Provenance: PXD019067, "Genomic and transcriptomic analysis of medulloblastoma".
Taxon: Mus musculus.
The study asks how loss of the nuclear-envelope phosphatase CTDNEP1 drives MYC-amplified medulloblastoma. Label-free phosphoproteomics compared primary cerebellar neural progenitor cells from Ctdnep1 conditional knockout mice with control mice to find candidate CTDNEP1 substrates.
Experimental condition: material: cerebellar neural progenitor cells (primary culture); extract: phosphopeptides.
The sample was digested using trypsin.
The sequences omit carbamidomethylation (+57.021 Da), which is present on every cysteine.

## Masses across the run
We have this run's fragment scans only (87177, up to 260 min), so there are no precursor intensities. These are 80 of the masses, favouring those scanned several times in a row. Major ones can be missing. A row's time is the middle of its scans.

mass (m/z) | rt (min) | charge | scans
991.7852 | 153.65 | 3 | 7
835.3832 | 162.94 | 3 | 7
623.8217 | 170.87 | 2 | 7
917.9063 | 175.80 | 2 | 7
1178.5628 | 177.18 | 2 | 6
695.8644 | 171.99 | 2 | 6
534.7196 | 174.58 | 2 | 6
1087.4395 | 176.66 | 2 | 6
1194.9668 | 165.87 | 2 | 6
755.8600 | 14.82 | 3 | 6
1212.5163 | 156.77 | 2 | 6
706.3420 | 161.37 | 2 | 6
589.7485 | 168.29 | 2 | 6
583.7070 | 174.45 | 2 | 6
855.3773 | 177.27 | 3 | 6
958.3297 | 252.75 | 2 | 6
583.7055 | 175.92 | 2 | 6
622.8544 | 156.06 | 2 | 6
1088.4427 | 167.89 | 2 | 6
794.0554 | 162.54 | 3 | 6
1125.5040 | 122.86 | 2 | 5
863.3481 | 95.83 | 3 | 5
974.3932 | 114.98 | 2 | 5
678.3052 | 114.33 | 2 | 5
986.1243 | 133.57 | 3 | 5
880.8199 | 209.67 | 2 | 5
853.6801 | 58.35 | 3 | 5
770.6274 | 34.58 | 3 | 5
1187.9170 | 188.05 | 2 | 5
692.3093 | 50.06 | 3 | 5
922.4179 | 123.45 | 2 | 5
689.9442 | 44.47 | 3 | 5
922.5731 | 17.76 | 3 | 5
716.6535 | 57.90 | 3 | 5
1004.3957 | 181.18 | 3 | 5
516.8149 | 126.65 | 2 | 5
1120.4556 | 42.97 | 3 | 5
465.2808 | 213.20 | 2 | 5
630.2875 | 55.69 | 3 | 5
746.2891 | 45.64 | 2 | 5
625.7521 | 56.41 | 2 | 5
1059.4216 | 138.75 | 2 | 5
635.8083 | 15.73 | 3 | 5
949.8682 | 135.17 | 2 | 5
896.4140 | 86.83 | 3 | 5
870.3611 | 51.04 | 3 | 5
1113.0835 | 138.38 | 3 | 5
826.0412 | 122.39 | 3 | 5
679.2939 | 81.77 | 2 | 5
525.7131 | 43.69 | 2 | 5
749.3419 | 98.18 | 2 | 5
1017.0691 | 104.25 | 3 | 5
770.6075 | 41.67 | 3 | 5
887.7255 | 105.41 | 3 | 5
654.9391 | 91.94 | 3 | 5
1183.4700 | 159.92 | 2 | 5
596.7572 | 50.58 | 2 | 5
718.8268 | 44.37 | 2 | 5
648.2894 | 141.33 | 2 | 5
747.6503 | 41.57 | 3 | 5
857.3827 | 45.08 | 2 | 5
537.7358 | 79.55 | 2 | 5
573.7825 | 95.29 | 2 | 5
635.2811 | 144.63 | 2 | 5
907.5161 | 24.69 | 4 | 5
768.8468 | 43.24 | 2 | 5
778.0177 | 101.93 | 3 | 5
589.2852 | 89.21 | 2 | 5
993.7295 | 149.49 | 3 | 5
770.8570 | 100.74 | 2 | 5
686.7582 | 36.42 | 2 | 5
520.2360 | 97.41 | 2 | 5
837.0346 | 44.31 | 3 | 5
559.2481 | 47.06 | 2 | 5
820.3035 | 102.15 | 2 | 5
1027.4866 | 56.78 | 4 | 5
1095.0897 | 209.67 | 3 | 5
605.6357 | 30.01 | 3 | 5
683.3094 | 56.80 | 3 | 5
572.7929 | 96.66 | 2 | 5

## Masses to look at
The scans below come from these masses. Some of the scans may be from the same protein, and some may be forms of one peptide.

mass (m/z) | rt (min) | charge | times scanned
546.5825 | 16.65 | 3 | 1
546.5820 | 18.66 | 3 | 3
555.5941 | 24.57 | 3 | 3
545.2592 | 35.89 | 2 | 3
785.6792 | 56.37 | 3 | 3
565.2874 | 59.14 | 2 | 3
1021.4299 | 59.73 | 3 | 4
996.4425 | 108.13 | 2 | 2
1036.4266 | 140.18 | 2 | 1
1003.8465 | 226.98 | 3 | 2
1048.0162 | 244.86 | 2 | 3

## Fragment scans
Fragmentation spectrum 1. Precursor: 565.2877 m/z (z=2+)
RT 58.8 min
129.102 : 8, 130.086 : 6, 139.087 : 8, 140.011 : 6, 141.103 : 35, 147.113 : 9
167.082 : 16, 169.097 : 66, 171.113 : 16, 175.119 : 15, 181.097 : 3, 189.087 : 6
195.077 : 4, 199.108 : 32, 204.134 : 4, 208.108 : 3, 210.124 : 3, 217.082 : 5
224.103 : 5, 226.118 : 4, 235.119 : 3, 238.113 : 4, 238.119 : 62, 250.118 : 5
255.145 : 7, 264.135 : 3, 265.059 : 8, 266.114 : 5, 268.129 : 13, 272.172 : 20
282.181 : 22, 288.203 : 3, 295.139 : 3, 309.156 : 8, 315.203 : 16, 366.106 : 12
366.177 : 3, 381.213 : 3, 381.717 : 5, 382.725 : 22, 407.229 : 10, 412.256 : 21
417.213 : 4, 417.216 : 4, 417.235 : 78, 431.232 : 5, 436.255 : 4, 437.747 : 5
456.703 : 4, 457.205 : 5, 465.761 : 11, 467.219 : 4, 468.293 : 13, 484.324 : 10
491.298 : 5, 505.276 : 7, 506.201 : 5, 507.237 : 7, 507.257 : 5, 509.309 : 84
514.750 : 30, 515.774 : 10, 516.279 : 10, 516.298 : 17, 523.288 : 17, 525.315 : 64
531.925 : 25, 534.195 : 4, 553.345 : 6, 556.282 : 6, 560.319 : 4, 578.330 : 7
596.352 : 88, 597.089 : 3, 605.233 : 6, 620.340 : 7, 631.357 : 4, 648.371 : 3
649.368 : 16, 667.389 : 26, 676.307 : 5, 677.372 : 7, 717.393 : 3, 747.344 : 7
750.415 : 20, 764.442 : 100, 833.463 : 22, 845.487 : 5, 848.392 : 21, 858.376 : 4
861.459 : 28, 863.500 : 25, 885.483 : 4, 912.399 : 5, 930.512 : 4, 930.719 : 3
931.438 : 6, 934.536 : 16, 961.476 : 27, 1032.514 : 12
What each peak is:
m/z 509.309: y5
m/z 169.097: b2
m/z 141.103: a2
m/z 961.476: y9
m/z 863.500: y9-H3PO4
m/z 282.181: b3
m/z 412.256: y4
m/z 848.392: y8
m/z 750.415: y8-H3PO4
m/z 516.298: p-H3PO4^2
m/z 523.288: b6-H3PO4
m/z 934.536: y10-H3PO4
m/z 315.203: y3
m/z 649.368: y7-H3PO4
m/z 1032.514: y10
m/z 147.113: y1
m/z 129.102: y1-H2O
m/z 578.330: y6-H3PO4
m/z 620.340: b7-H3PO4
m/z 747.344: y7
m/z 130.086: y1-NH3
m/z 556.282: p-H2O^2
m/z 676.307: y6
m/z 436.255: b5-H2O
m/z 885.483: b10-H3PO4
m/z 717.393: b8-H3PO4
Potential peptides:
- PALTAS(ph)PPPAK, probability 99%

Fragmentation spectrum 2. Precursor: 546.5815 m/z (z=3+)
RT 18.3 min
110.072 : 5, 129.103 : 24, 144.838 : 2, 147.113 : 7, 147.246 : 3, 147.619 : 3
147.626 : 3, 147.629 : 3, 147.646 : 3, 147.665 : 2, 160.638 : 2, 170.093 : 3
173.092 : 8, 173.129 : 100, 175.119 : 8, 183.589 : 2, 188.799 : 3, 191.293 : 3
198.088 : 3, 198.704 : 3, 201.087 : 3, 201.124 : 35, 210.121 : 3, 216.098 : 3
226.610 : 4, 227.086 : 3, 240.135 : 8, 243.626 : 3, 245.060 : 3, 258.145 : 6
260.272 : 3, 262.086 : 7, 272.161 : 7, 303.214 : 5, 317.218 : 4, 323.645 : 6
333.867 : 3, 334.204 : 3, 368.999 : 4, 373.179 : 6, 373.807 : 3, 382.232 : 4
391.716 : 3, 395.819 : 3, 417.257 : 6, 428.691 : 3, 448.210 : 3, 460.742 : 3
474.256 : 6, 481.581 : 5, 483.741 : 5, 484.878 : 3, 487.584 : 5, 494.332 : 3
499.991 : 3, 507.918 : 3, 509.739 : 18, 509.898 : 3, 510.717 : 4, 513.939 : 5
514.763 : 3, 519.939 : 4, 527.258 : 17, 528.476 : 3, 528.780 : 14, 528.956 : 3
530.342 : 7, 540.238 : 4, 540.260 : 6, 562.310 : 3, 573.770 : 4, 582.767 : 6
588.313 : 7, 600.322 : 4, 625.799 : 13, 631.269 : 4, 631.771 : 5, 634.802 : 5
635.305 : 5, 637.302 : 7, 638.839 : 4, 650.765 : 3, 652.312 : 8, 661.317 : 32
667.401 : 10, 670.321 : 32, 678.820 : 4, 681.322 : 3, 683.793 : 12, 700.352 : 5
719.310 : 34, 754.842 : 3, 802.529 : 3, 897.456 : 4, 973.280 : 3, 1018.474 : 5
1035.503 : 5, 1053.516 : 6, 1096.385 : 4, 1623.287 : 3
What each peak is:
m/z 173.129: a2
m/z 201.124: b2
m/z 719.310: y12^2
m/z 670.321: y12-H3PO4^2
m/z 527.258: y9-H3PO4^2
m/z 683.793: y11^2
m/z 667.401: y5
m/z 175.119: y1
m/z 530.342: y4
m/z 272.161: b3
m/z 417.257: y3
m/z 1053.516: y9-H3PO4
m/z 631.771: y10-H2O^2 isotope
m/z 483.741: y8-H3PO4^2
m/z 110.072: Imm-H
m/z 635.305: y11-H3PO4^2 isotope
m/z 634.802: y11-H3PO4^2
m/z 303.214: y2
m/z 897.456: y7
m/z 631.269: y10-H2O^2
m/z 216.098: internal-SQ
m/z 198.088: internal-SQ-H2O
m/z 334.204: y5^2
m/z 391.716: y6^2
Potential peptides:
- SLASQSS(ph)DDHLNKR, probability 95%

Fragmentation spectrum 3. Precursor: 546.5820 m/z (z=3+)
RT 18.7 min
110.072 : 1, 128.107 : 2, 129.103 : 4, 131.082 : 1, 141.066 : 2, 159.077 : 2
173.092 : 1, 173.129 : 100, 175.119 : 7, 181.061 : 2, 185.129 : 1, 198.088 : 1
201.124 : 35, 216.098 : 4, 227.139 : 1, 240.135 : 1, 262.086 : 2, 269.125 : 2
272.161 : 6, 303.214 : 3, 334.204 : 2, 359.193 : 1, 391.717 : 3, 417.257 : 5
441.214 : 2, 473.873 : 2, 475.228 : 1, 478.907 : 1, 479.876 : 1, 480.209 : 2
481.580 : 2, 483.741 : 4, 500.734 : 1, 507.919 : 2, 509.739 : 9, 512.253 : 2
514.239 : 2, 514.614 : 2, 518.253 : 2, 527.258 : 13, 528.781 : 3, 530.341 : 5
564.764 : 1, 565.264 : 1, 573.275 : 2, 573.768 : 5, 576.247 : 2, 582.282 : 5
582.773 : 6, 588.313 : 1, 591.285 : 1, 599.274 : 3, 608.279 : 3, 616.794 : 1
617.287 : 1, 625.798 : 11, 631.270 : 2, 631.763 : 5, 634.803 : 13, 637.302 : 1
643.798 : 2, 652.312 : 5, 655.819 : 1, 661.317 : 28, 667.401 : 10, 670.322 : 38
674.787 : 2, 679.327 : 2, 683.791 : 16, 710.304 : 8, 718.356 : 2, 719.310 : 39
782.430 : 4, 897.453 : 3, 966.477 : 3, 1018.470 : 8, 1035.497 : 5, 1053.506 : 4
The same precursor as scan 2 and at about the same time. Recurring here: that scan's y3, y4, y5, y5^2, y6^2, y7, y11^2 and y12^2.
What each peak is:
m/z 173.129: a2
m/z 719.310: y12^2
m/z 670.322: y12-H3PO4^2
m/z 201.124: b2
m/z 683.791: y11^2
m/z 634.803: y11-H3PO4^2
m/z 527.258: y9-H3PO4^2
m/z 667.401: y5
m/z 710.304: y12-H2O^2
m/z 175.119: y1
m/z 272.161: b3
m/z 631.763: y10-NH3^2
m/z 417.257: y3
m/z 530.341: y4
m/z 1053.506: y9-H3PO4
m/z 216.098: internal-SQ
m/z 483.741: y8-H3PO4^2
m/z 782.430: y6
m/z 966.477: y8-H3PO4
m/z 897.453: y7
m/z 391.717: y6^2
m/z 303.214: y2
m/z 159.077: internal-AS
m/z 631.270: y10-H2O^2
m/z 334.204: y5^2
m/z 480.209: y12^3 isotope
m/z 141.066: internal-AS-H2O
m/z 576.247: y9^2
m/z 674.787: y11-H2O^2
m/z 185.129: internal-LA
m/z 110.072: Imm-H
m/z 198.088: internal-SQ-H2O
m/z 479.876: y12^3
m/z 131.082: internal-AS-CO
m/z 591.285: y10-H3PO4^2
m/z 359.193: b4
Potential peptides:
- SLASQSS(ph)DDHLNKR, probability 95%

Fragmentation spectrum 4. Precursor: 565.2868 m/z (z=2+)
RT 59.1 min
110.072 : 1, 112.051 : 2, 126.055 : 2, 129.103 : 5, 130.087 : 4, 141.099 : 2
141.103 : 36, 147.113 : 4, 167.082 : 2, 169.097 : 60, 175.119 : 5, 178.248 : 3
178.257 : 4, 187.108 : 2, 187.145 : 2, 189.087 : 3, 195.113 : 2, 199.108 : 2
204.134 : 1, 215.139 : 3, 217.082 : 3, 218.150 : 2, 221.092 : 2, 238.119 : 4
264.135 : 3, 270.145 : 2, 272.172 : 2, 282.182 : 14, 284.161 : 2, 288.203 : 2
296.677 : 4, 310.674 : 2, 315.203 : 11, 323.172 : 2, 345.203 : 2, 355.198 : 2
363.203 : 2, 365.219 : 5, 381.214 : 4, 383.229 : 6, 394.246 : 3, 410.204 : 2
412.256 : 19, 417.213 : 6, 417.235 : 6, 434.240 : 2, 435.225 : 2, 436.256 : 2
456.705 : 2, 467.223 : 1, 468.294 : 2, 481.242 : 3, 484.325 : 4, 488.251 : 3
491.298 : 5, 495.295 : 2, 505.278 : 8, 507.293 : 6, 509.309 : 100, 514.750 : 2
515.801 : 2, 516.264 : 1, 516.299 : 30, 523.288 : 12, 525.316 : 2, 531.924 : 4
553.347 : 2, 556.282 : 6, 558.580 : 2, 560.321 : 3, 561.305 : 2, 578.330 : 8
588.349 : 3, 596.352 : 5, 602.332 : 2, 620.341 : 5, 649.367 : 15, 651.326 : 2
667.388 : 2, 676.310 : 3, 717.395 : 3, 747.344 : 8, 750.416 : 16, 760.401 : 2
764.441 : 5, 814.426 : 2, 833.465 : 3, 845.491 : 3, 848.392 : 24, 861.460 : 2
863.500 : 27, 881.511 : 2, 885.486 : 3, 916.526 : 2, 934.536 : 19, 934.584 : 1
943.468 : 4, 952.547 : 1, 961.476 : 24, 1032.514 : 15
Same precursor as scan 1 and at about the same time. Recurring here: scan 1's y3, y4, y5, y6, y7, y8, y9 and y10.
What each peak is:
m/z 509.309: y5
m/z 169.097: b2
m/z 141.103: a2
m/z 516.299: p-H3PO4^2
m/z 863.500: y9-H3PO4
m/z 961.476: y9
m/z 848.392: y8
m/z 412.256: y4
m/z 934.536: y10-H3PO4
m/z 750.416: y8-H3PO4
m/z 1032.514: y10
m/z 649.367: y7-H3PO4
m/z 282.182: b3
m/z 523.288: b6-H3PO4
m/z 315.203: y3
m/z 747.344: y7
m/z 578.330: y6-H3PO4
m/z 556.282: p-H2O^2
m/z 383.229: b4
m/z 129.103: y1-H2O
m/z 365.219: b4-H2O
m/z 620.341: b7-H3PO4
m/z 147.113: y1
m/z 130.087: y1-NH3
m/z 943.468: y9-H2O
m/z 885.486: b10-H3PO4
m/z 717.395: b8-H3PO4
m/z 394.246: y4-H2O
m/z 676.310: y6
m/z 481.242: y9^2
m/z 215.139: internal-LT
m/z 363.203: internal-PPPA
m/z 218.150: y2
m/z 436.256: b5-H2O
m/z 187.145: internal-LT-CO
m/z 195.113: internal-PP
Potential peptides:
- PALTAS(ph)PPPAK, probability 99%

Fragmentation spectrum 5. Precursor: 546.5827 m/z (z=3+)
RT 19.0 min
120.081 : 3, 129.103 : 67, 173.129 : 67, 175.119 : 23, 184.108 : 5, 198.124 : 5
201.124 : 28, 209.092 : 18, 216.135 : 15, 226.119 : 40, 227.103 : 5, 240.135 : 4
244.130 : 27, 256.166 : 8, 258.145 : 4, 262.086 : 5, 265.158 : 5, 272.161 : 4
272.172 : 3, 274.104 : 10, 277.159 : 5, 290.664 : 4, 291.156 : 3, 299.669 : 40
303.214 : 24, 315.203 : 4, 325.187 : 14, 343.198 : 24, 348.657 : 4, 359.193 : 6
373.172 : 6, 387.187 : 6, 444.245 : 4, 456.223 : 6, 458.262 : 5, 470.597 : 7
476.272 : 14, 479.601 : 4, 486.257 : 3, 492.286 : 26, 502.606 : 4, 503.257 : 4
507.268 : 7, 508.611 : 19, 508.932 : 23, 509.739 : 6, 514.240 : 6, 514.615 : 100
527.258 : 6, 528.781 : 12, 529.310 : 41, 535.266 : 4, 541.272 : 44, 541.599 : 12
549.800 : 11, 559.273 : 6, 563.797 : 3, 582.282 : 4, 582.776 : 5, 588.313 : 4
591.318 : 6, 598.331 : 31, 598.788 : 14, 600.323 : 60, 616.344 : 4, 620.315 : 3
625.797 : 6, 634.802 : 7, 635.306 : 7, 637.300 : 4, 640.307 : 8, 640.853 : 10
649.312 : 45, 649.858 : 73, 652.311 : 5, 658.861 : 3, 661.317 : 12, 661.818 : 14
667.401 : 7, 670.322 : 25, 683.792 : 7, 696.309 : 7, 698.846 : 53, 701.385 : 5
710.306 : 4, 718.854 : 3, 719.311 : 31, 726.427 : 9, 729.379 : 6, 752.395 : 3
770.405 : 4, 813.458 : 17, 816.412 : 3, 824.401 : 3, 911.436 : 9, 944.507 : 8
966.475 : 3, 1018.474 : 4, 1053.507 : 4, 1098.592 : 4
The same precursor as scan 3 and at about the same time. Shared peaks include scan 3's b2, b3, b4, y1, y2, y5, y11^2 and y12^2.
What each peak is:
m/z 173.129: a2
m/z 719.311: y12^2
m/z 201.124: b2
m/z 670.322: y12-H3PO4^2
m/z 303.214: y2
m/z 175.119: y1
m/z 635.306: y11-H3PO4^2 isotope
m/z 667.401: y5
m/z 634.802: y11-H3PO4^2
m/z 683.792: y11^2
m/z 359.193: b4
m/z 527.258: y9-H3PO4^2
m/z 710.306: y12-H2O^2
m/z 272.161: b3
m/z 1053.507: y9-H3PO4
m/z 966.475: y8-H3PO4
Potential peptides:
- SLASQSS(ph)DDHLNKR, probability 50%
- SLASQS(ph)SDDHLNKR, probability 45%

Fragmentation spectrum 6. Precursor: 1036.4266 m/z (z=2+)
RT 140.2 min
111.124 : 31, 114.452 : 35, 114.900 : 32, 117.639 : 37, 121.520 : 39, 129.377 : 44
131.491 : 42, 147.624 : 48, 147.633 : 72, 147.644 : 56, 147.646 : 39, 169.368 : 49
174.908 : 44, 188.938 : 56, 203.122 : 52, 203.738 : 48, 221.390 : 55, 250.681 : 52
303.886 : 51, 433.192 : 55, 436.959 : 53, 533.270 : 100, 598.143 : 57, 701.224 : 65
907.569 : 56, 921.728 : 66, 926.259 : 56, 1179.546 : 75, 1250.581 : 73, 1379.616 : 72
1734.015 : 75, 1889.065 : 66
What each peak is:
m/z 533.270: y5
m/z 1179.546: y12
m/z 1250.581: y13
Potential peptides:
- TSS(ph)VS(ph)SLASACTGGIPSSSR, probability 10%
- TS(ph)SVS(ph)SLASACTGGIPSSSR, probability 10%
- TSSVS(ph)S(ph)LASACTGGIPSSSR, probability 10%
- T(ph)SSVS(ph)SLASACTGGIPSSSR, probability 10%

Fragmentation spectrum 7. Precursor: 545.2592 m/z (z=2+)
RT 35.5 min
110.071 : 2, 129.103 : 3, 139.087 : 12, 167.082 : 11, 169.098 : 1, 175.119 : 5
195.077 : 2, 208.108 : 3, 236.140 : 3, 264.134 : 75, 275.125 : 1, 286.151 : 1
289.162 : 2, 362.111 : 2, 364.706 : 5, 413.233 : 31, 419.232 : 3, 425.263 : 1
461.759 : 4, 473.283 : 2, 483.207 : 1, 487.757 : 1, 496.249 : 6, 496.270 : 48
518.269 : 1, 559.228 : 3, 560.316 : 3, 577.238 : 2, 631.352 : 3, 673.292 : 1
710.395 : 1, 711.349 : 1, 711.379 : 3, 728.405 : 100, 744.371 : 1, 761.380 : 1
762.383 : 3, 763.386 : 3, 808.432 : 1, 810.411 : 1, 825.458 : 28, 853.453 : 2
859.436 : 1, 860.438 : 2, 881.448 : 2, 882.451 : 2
What each peak is:
m/z 728.405: y7
m/z 264.134: b3-H3PO4
m/z 496.270: p-H3PO4^2
m/z 413.233: y8^2
m/z 825.458: y8
m/z 167.082: b2-H3PO4
m/z 175.119: y1
m/z 364.706: y7^2
m/z 461.759: y9^2
m/z 631.352: y6
m/z 560.316: y5
m/z 711.379: y7-NH3
m/z 362.111: b3
m/z 473.283: y4
m/z 710.395: y7-H2O
m/z 808.432: y8-NH3
m/z 286.151: y2-NH3
m/z 169.098: internal-PA
Potential peptides:
- S(ph)PPPASAVQR, probability 99%

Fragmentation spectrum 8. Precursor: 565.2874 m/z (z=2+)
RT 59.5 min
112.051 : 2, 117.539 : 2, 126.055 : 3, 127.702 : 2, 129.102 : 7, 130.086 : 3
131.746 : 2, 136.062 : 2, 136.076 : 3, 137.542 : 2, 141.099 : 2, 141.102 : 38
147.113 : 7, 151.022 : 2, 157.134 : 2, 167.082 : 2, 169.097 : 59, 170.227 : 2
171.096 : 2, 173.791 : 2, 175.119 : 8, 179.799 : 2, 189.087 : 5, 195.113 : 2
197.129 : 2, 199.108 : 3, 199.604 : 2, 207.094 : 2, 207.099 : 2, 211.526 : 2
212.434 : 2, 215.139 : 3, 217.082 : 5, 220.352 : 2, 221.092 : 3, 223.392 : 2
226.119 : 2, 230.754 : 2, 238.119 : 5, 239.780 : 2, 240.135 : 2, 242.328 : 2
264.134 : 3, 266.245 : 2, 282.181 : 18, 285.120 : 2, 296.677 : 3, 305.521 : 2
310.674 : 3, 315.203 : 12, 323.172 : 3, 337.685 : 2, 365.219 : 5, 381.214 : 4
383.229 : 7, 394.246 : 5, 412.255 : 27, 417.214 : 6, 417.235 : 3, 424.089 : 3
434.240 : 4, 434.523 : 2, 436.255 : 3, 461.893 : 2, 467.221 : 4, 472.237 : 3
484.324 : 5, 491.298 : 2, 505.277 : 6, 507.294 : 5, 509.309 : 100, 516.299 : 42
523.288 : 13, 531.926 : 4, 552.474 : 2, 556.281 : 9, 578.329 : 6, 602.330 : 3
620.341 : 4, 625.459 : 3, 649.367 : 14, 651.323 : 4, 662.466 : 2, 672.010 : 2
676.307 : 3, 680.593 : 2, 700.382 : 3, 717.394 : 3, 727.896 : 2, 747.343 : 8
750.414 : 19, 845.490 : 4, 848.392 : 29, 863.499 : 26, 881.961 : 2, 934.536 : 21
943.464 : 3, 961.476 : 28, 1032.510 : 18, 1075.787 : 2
Same precursor as scan 1. The peaks in common include scan 1's y3, y4, y5, y6, y7, y8, y9 and y10.
What each peak is:
m/z 509.309: y5
m/z 169.097: b2
m/z 516.299: p-H3PO4^2
m/z 141.102: a2
m/z 848.392: y8
m/z 961.476: y9
m/z 412.255: y4
m/z 863.499: y9-H3PO4
m/z 934.536: y10-H3PO4
m/z 750.414: y8-H3PO4
m/z 282.181: b3
m/z 1032.510: y10
m/z 649.367: y7-H3PO4
m/z 523.288: b6-H3PO4
m/z 315.203: y3
m/z 556.281: p-H2O^2
m/z 747.343: y7
m/z 129.102: y1-H2O
m/z 383.229: b4
m/z 147.113: y1
m/z 578.329: y6-H3PO4
m/z 394.246: y4-H2O
m/z 365.219: b4-H2O
m/z 620.341: b7-H3PO4
m/z 943.464: y9-H2O
m/z 717.394: b8-H3PO4
m/z 215.139: internal-LT
m/z 676.307: y6
m/z 436.255: b5-H2O
m/z 130.086: y1-NH3
m/z 472.237: y9-H2O^2
m/z 195.113: internal-PP
m/z 197.129: internal-LT-H2O
Potential peptides:
- PALTAS(ph)PPPAK, probability 99%

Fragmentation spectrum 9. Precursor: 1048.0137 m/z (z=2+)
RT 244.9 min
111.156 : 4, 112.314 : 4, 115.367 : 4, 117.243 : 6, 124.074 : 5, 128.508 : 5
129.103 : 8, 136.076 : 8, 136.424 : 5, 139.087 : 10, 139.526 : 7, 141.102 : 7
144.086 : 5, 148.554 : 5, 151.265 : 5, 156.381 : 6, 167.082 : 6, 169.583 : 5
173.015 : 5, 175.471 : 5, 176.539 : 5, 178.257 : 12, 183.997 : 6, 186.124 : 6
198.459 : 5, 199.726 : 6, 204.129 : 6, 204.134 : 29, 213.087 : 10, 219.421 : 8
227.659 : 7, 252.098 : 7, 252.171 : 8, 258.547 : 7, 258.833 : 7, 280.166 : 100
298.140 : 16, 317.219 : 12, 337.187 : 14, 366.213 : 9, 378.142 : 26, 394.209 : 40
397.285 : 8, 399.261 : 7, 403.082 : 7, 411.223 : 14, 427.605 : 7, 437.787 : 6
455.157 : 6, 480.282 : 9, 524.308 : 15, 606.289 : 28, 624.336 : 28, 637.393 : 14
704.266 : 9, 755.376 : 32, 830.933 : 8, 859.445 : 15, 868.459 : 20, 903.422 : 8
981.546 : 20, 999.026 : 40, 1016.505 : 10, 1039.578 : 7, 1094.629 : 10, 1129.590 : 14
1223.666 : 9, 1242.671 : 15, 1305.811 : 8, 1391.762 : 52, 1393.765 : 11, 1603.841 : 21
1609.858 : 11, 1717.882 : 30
What each peak is:
m/z 280.166: b3-H3PO4
m/z 1391.762: y13
m/z 394.209: b5-H3PO4
m/z 999.026: p-H3PO4^2
m/z 755.376: y7
m/z 1717.882: y17
m/z 204.134: y2
m/z 606.289: b7-H3PO4
m/z 624.336: y6
m/z 378.142: b3
m/z 1603.841: y15
m/z 868.459: y8
m/z 981.546: y9
m/z 298.140: internal-PAE
m/z 524.308: internal-PAELL
m/z 859.445: y17^2
m/z 1242.671: b13-H3PO4
m/z 337.187: b4-H3PO4
m/z 411.223: internal-PAEL
m/z 637.393: internal-PAELLL
m/z 1129.590: b12-H3PO4
m/z 317.219: y3
m/z 1094.629: y10
m/z 213.087: internal-PD
m/z 1016.505: b11-H3PO4
m/z 704.266: b7
m/z 480.282: y4
m/z 1223.666: y11
m/z 129.103: y1-H2O
m/z 136.076: Imm-Y
m/z 903.422: b10-H3PO4
m/z 830.933: y16^2
m/z 167.082: b2-H3PO4
m/z 186.124: y2-H2O
Potential peptides:
- S(ph)PLGGPDPAELLLMGSYLGK, probability 99%

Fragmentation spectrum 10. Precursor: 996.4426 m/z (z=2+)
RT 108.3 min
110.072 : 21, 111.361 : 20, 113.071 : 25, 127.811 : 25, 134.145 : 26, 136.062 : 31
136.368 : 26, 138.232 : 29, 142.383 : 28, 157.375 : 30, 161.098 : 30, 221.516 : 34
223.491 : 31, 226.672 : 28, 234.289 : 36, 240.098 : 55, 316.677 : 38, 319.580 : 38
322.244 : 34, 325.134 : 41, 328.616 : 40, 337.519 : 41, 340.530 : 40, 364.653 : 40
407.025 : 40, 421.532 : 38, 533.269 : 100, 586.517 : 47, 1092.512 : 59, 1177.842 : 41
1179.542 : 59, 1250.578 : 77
What each peak is:
m/z 533.269: y5
m/z 1250.578: y13
m/z 1092.512: y11
m/z 1179.542: y12
Potential peptides:
- TSSVS(ph)SLASACTGGIPSSSR, probability 30%
- TSS(ph)VSSLASACTGGIPSSSR, probability 15%
- T(ph)SSVSSLASACTGGIPSSSR, probability 5%
- TS(ph)SVSSLASACTGGIPSSSR, probability 5%

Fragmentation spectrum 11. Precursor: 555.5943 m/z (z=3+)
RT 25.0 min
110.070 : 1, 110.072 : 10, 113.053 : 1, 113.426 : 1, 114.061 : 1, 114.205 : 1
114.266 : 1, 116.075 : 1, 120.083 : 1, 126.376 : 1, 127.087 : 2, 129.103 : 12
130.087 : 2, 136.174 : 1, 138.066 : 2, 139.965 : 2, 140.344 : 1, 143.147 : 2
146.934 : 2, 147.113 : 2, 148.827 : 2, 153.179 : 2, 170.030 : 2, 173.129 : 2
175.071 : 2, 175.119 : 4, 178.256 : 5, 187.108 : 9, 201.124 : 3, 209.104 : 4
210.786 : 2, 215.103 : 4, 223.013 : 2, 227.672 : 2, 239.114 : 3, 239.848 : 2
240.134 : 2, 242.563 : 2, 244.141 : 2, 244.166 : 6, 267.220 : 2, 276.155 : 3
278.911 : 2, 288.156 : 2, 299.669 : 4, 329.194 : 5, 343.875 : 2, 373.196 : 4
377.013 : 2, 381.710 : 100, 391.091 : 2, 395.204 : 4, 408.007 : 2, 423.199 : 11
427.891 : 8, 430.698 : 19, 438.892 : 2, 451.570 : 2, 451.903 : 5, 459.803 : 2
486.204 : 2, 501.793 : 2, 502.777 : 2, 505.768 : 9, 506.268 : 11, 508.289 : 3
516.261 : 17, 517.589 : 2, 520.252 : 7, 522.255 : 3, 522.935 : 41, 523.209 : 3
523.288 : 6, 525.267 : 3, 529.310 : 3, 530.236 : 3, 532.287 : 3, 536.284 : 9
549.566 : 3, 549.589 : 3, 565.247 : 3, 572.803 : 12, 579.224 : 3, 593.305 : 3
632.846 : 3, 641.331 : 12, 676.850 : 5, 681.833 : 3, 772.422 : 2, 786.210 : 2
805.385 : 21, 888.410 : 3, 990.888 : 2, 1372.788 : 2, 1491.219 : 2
What each peak is:
m/z 381.710: y6-H3PO4^2
m/z 522.935: p-H3PO4^3
m/z 805.385: b8
m/z 430.698: y6^2
m/z 516.261: y9-H3PO4^2
m/z 572.803: y10-H3PO4^2
m/z 641.331: y11-H3PO4^2
m/z 423.199: b4
m/z 110.072: Imm-H
m/z 536.284: b5
m/z 187.108: a2
m/z 520.252: b10^2
m/z 676.850: y12-H3PO4^2
m/z 209.104: internal-AH
m/z 175.119: y1
m/z 215.103: b2
m/z 395.204: a4
m/z 593.305: b6
m/z 508.289: a5
m/z 565.247: y9^2
m/z 549.589: p-H2O^3
m/z 244.141: y2-H3PO4
Potential peptides:
- DVAHLGPDPHRQS(ph)R, probability 99%

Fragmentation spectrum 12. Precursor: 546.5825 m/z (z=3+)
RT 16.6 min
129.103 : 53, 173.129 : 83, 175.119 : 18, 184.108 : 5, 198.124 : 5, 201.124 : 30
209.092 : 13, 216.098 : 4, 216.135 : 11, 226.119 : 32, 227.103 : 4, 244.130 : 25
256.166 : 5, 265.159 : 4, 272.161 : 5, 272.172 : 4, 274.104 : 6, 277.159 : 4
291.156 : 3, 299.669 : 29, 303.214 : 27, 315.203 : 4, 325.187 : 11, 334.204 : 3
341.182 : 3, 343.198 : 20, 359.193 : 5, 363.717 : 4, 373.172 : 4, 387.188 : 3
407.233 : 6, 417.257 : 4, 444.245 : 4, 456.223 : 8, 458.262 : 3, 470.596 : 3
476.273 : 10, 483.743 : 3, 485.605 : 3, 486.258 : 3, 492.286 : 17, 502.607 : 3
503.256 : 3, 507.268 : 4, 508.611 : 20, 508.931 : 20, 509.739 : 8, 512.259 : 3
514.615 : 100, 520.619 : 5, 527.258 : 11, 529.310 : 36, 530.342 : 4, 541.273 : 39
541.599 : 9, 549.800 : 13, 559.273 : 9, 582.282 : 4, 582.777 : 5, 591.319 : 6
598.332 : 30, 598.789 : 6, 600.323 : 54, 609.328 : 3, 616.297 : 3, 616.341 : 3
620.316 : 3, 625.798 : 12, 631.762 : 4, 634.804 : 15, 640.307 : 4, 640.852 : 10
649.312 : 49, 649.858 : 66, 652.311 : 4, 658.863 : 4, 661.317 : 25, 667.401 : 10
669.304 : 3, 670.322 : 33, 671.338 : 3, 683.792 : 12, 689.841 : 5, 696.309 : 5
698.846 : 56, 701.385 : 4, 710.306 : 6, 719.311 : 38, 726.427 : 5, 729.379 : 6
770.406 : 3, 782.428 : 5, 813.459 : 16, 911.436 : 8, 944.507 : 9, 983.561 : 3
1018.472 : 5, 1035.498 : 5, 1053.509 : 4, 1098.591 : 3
The same precursor as scan 3, but 2 min earlier. The peaks in common include scan 3's y2, y3, y4, y5, y5^2, y6, y11^2 and y12^2.
What each peak is:
m/z 173.129: a2
m/z 719.311: y12^2
m/z 670.322: y12-H3PO4^2
m/z 201.124: b2
m/z 303.214: y2
m/z 175.119: y1
m/z 634.804: y11-H3PO4^2
m/z 683.792: y11^2
m/z 527.258: y9-H3PO4^2
m/z 667.401: y5
m/z 710.306: y12-H2O^2
m/z 272.161: b3
m/z 359.193: b4
m/z 782.428: y6
m/z 631.762: y10-NH3^2
m/z 1053.509: y9-H3PO4
m/z 417.257: y3
m/z 530.342: y4
m/z 483.743: y8-H3PO4^2
m/z 341.182: b4-H2O
m/z 334.204: y5^2
Potential peptides:
- SLASQSS(ph)DDHLNKR, probability 85%
- SLASQS(ph)SDDHLNKR, probability 10%

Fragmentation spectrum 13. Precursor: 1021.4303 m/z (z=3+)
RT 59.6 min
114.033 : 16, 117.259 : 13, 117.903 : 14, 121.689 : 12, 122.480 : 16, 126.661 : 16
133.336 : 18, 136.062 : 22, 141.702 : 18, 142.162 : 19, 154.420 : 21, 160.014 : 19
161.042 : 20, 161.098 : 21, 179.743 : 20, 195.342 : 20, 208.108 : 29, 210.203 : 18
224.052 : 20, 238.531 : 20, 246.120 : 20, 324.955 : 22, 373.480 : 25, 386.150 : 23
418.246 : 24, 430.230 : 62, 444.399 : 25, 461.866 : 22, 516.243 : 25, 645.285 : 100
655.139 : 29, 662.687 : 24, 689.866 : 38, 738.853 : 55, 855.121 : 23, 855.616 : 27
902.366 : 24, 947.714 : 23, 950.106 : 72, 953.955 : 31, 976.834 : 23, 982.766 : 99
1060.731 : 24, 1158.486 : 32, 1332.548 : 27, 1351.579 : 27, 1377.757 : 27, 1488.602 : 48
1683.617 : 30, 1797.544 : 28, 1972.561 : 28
What each peak is:
m/z 645.285: b5
m/z 430.230: y4
m/z 738.853: y13^2
m/z 1488.602: b13-H3PO4
m/z 689.866: y13-H3PO4^2
m/z 1158.486: b9
m/z 1332.548: b11
m/z 516.243: b4
m/z 902.366: b7
m/z 386.150: internal-PCQ
Potential peptides:
- TREEEPCQQSSSS(ph)PPLVTDKES(ph)PGEK, probability 65%
- TREEEPCQQSSSS(ph)PPLVT(ph)DKESPGEK, probability 10%
- TREEEPCQQSSS(ph)SPPLVTDKES(ph)PGEK, probability 5%

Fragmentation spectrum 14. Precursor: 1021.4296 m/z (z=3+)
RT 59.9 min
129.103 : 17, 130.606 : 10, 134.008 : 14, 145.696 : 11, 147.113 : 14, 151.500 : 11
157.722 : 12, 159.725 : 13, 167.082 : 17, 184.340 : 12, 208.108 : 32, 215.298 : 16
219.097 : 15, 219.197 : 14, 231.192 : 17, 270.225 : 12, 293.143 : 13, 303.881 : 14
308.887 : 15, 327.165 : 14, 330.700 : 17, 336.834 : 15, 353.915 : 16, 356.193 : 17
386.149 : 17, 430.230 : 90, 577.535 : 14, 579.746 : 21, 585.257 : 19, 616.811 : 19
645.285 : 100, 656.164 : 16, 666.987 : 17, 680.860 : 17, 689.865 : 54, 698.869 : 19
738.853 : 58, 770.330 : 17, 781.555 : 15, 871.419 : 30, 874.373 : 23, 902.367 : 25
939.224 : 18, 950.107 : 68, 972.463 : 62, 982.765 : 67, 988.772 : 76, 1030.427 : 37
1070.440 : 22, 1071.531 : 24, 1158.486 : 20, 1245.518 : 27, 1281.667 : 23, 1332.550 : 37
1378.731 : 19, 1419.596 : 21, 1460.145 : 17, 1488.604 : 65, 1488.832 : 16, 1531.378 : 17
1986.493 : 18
What each peak is:
m/z 645.285: b5
m/z 430.230: y4
m/z 988.772: p-H3PO4^3
m/z 1488.604: b13-H3PO4
m/z 972.463: y9-H3PO4
m/z 738.853: y13^2
m/z 689.865: y13-H3PO4^2
m/z 1332.550: b11
m/z 1030.427: b8
m/z 871.419: y8-H3PO4
m/z 1245.518: b10
m/z 902.367: b7
m/z 1071.531: y10-H3PO4
m/z 1281.667: y12-H3PO4
m/z 874.373: a7
m/z 1070.440: y9
m/z 579.746: b9^2
m/z 1158.486: b9
m/z 585.257: y10^2
m/z 1378.731: y13-H3PO4
m/z 129.103: y1-H2O
m/z 386.149: internal-PCQ
m/z 147.113: y1
Potential peptides:
- TREEEPCQQSSSS(ph)PPLVTDKES(ph)PGEK, probability 95%

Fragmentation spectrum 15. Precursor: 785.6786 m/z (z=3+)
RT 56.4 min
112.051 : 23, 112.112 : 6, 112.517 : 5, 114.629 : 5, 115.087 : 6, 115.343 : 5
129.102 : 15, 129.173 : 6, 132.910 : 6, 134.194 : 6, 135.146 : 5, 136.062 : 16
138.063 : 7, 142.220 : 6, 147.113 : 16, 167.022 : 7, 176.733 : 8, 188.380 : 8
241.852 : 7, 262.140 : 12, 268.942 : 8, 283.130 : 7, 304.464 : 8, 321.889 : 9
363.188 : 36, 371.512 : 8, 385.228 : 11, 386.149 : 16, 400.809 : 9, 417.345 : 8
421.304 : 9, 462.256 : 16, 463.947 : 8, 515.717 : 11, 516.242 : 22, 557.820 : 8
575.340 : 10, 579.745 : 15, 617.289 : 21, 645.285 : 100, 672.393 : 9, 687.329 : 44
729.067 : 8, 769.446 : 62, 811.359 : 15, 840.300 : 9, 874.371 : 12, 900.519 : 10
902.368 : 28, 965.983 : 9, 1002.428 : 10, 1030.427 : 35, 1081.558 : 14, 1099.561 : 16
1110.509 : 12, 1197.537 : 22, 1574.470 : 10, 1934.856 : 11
Relative to scan 14, the neutral mass is about 707.25 Da lighter. Shared peaks include that scan's b5, b7, b8, b9^2 and y1. Shifted by that mass, divided by the ion's charge: that scan's y9 to 363.188 (y3 here), y13^2 to 385.228 (y7^2 here).
What each peak is:
m/z 645.285: b5
m/z 769.446: y7
m/z 363.188: y3
m/z 1030.427: b8
m/z 902.368: b7
m/z 516.242: b4
m/z 1197.537: y11
m/z 617.289: a5
m/z 386.149: internal-PCQ
m/z 462.256: y4
m/z 147.113: y1
m/z 1099.561: y11-H3PO4
m/z 579.745: b9^2
m/z 129.102: y1-H2O
m/z 262.140: y2
m/z 874.371: a7
m/z 1110.509: y10
m/z 385.228: y7^2
m/z 515.717: b8^2
m/z 575.340: y5
m/z 1002.428: a8
m/z 672.393: y6
Potential peptides:
- TREEEPCQQSSSS(ph)PPLVTDK, probability 60%
- TREEEPCQQSSS(ph)SPPLVTDK, probability 20%
- TREEEPCQQSS(ph)SSPPLVTDK, probability 15%

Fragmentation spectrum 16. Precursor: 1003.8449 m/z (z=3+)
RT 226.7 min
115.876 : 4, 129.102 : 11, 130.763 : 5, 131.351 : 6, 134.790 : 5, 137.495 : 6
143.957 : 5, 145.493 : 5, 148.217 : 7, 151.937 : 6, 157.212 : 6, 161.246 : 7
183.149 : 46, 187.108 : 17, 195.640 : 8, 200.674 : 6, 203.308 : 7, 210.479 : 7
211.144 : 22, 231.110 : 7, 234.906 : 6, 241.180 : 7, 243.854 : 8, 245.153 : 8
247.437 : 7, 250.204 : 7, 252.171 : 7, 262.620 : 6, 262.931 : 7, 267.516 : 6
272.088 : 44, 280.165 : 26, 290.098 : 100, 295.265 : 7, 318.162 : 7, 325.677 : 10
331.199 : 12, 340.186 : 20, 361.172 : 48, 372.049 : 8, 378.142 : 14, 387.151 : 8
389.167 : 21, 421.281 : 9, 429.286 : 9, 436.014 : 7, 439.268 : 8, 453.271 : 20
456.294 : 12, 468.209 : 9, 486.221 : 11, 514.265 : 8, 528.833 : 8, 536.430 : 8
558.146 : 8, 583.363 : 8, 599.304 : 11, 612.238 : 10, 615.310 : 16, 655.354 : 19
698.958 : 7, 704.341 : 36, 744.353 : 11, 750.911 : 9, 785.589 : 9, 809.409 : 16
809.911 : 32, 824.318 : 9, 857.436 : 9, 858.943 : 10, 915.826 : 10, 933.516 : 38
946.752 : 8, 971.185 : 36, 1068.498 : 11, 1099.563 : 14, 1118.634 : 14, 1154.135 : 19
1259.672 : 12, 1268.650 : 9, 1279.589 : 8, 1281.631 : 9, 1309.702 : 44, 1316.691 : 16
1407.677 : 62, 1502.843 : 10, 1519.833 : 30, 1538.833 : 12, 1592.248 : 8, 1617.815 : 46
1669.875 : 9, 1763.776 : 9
Against scan 9, the neutral mass is about 914.50 Da heavier. The peaks in common include that scan's b3. Shifted by that mass, divided by the ion's charge: scan 9's y2 to 1118.634 (y11 here), y6 to 1538.833 (y15 here), y7 to 1669.875 (y16 here), y17^2 to 1316.691 (y26^2 here).
What each peak is:
m/z 933.516: y9
m/z 971.185: p-H3PO4^3
m/z 280.165: b3-H3PO4
m/z 1316.691: y26^2
m/z 378.142: b3
m/z 1118.634: y11
m/z 1259.672: y24^2
m/z 456.294: y4
m/z 1538.833: y15
m/z 915.826: y27^3
m/z 1669.875: y16
m/z 439.268: y4-NH3
Potential peptides:
- S(ph)PLGGPDPAELLLMGSYLGKPGPPEPALR, probability 90%

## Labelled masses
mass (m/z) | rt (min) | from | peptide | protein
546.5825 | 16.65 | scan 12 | SLASQSS(ph)DDHLNKR (site uncertain) | Pom121
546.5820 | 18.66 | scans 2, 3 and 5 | SLASQSS(ph)DDHLNKR | Pom121
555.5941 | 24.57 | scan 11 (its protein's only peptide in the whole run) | DVAHLGPDPHRQS(ph)R | Dpysl2 (rests on one peptide)
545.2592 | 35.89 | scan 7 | S(ph)PPPASAVQR | Pom121
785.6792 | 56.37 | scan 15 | TREEEPCQQSSSS(ph)PPLVTDK (site uncertain) | Pom121
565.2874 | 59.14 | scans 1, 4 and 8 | PALTAS(ph)PPPAK | Pom121
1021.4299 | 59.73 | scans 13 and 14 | TREEEPCQQSSSS(ph)PPLVTDKES(ph)PGEK | Pom121
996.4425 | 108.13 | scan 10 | TSSVS(ph)SLASACTGGIPSSSR (only a guess) | Pom121, if the peptide is right
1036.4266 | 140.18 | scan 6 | TSS(ph)VS(ph)SLASACTGGIPSSSR (only a guess) | Pom121, if the peptide is right
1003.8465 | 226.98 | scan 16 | S(ph)PLGGPDPAELLLMGSYLGKPGPPEPALR | Pom121
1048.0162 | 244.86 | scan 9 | S(ph)PLGGPDPAELLLMGSYLGK | Pom121

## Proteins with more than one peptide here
- Scans 1, 2, 3, 4, 5, 7, 8, 9, 12, 14, 15 and 16: 7 peptides of Nuclear envelope pore membrane protein POM 121 (Pom121, Q8K3Z9). These scans cover residues 94-104, 116-144, 159-168, 349-362 and 429-454 of its 1200 residues. Scans 6, 10 and 13 may belong here too.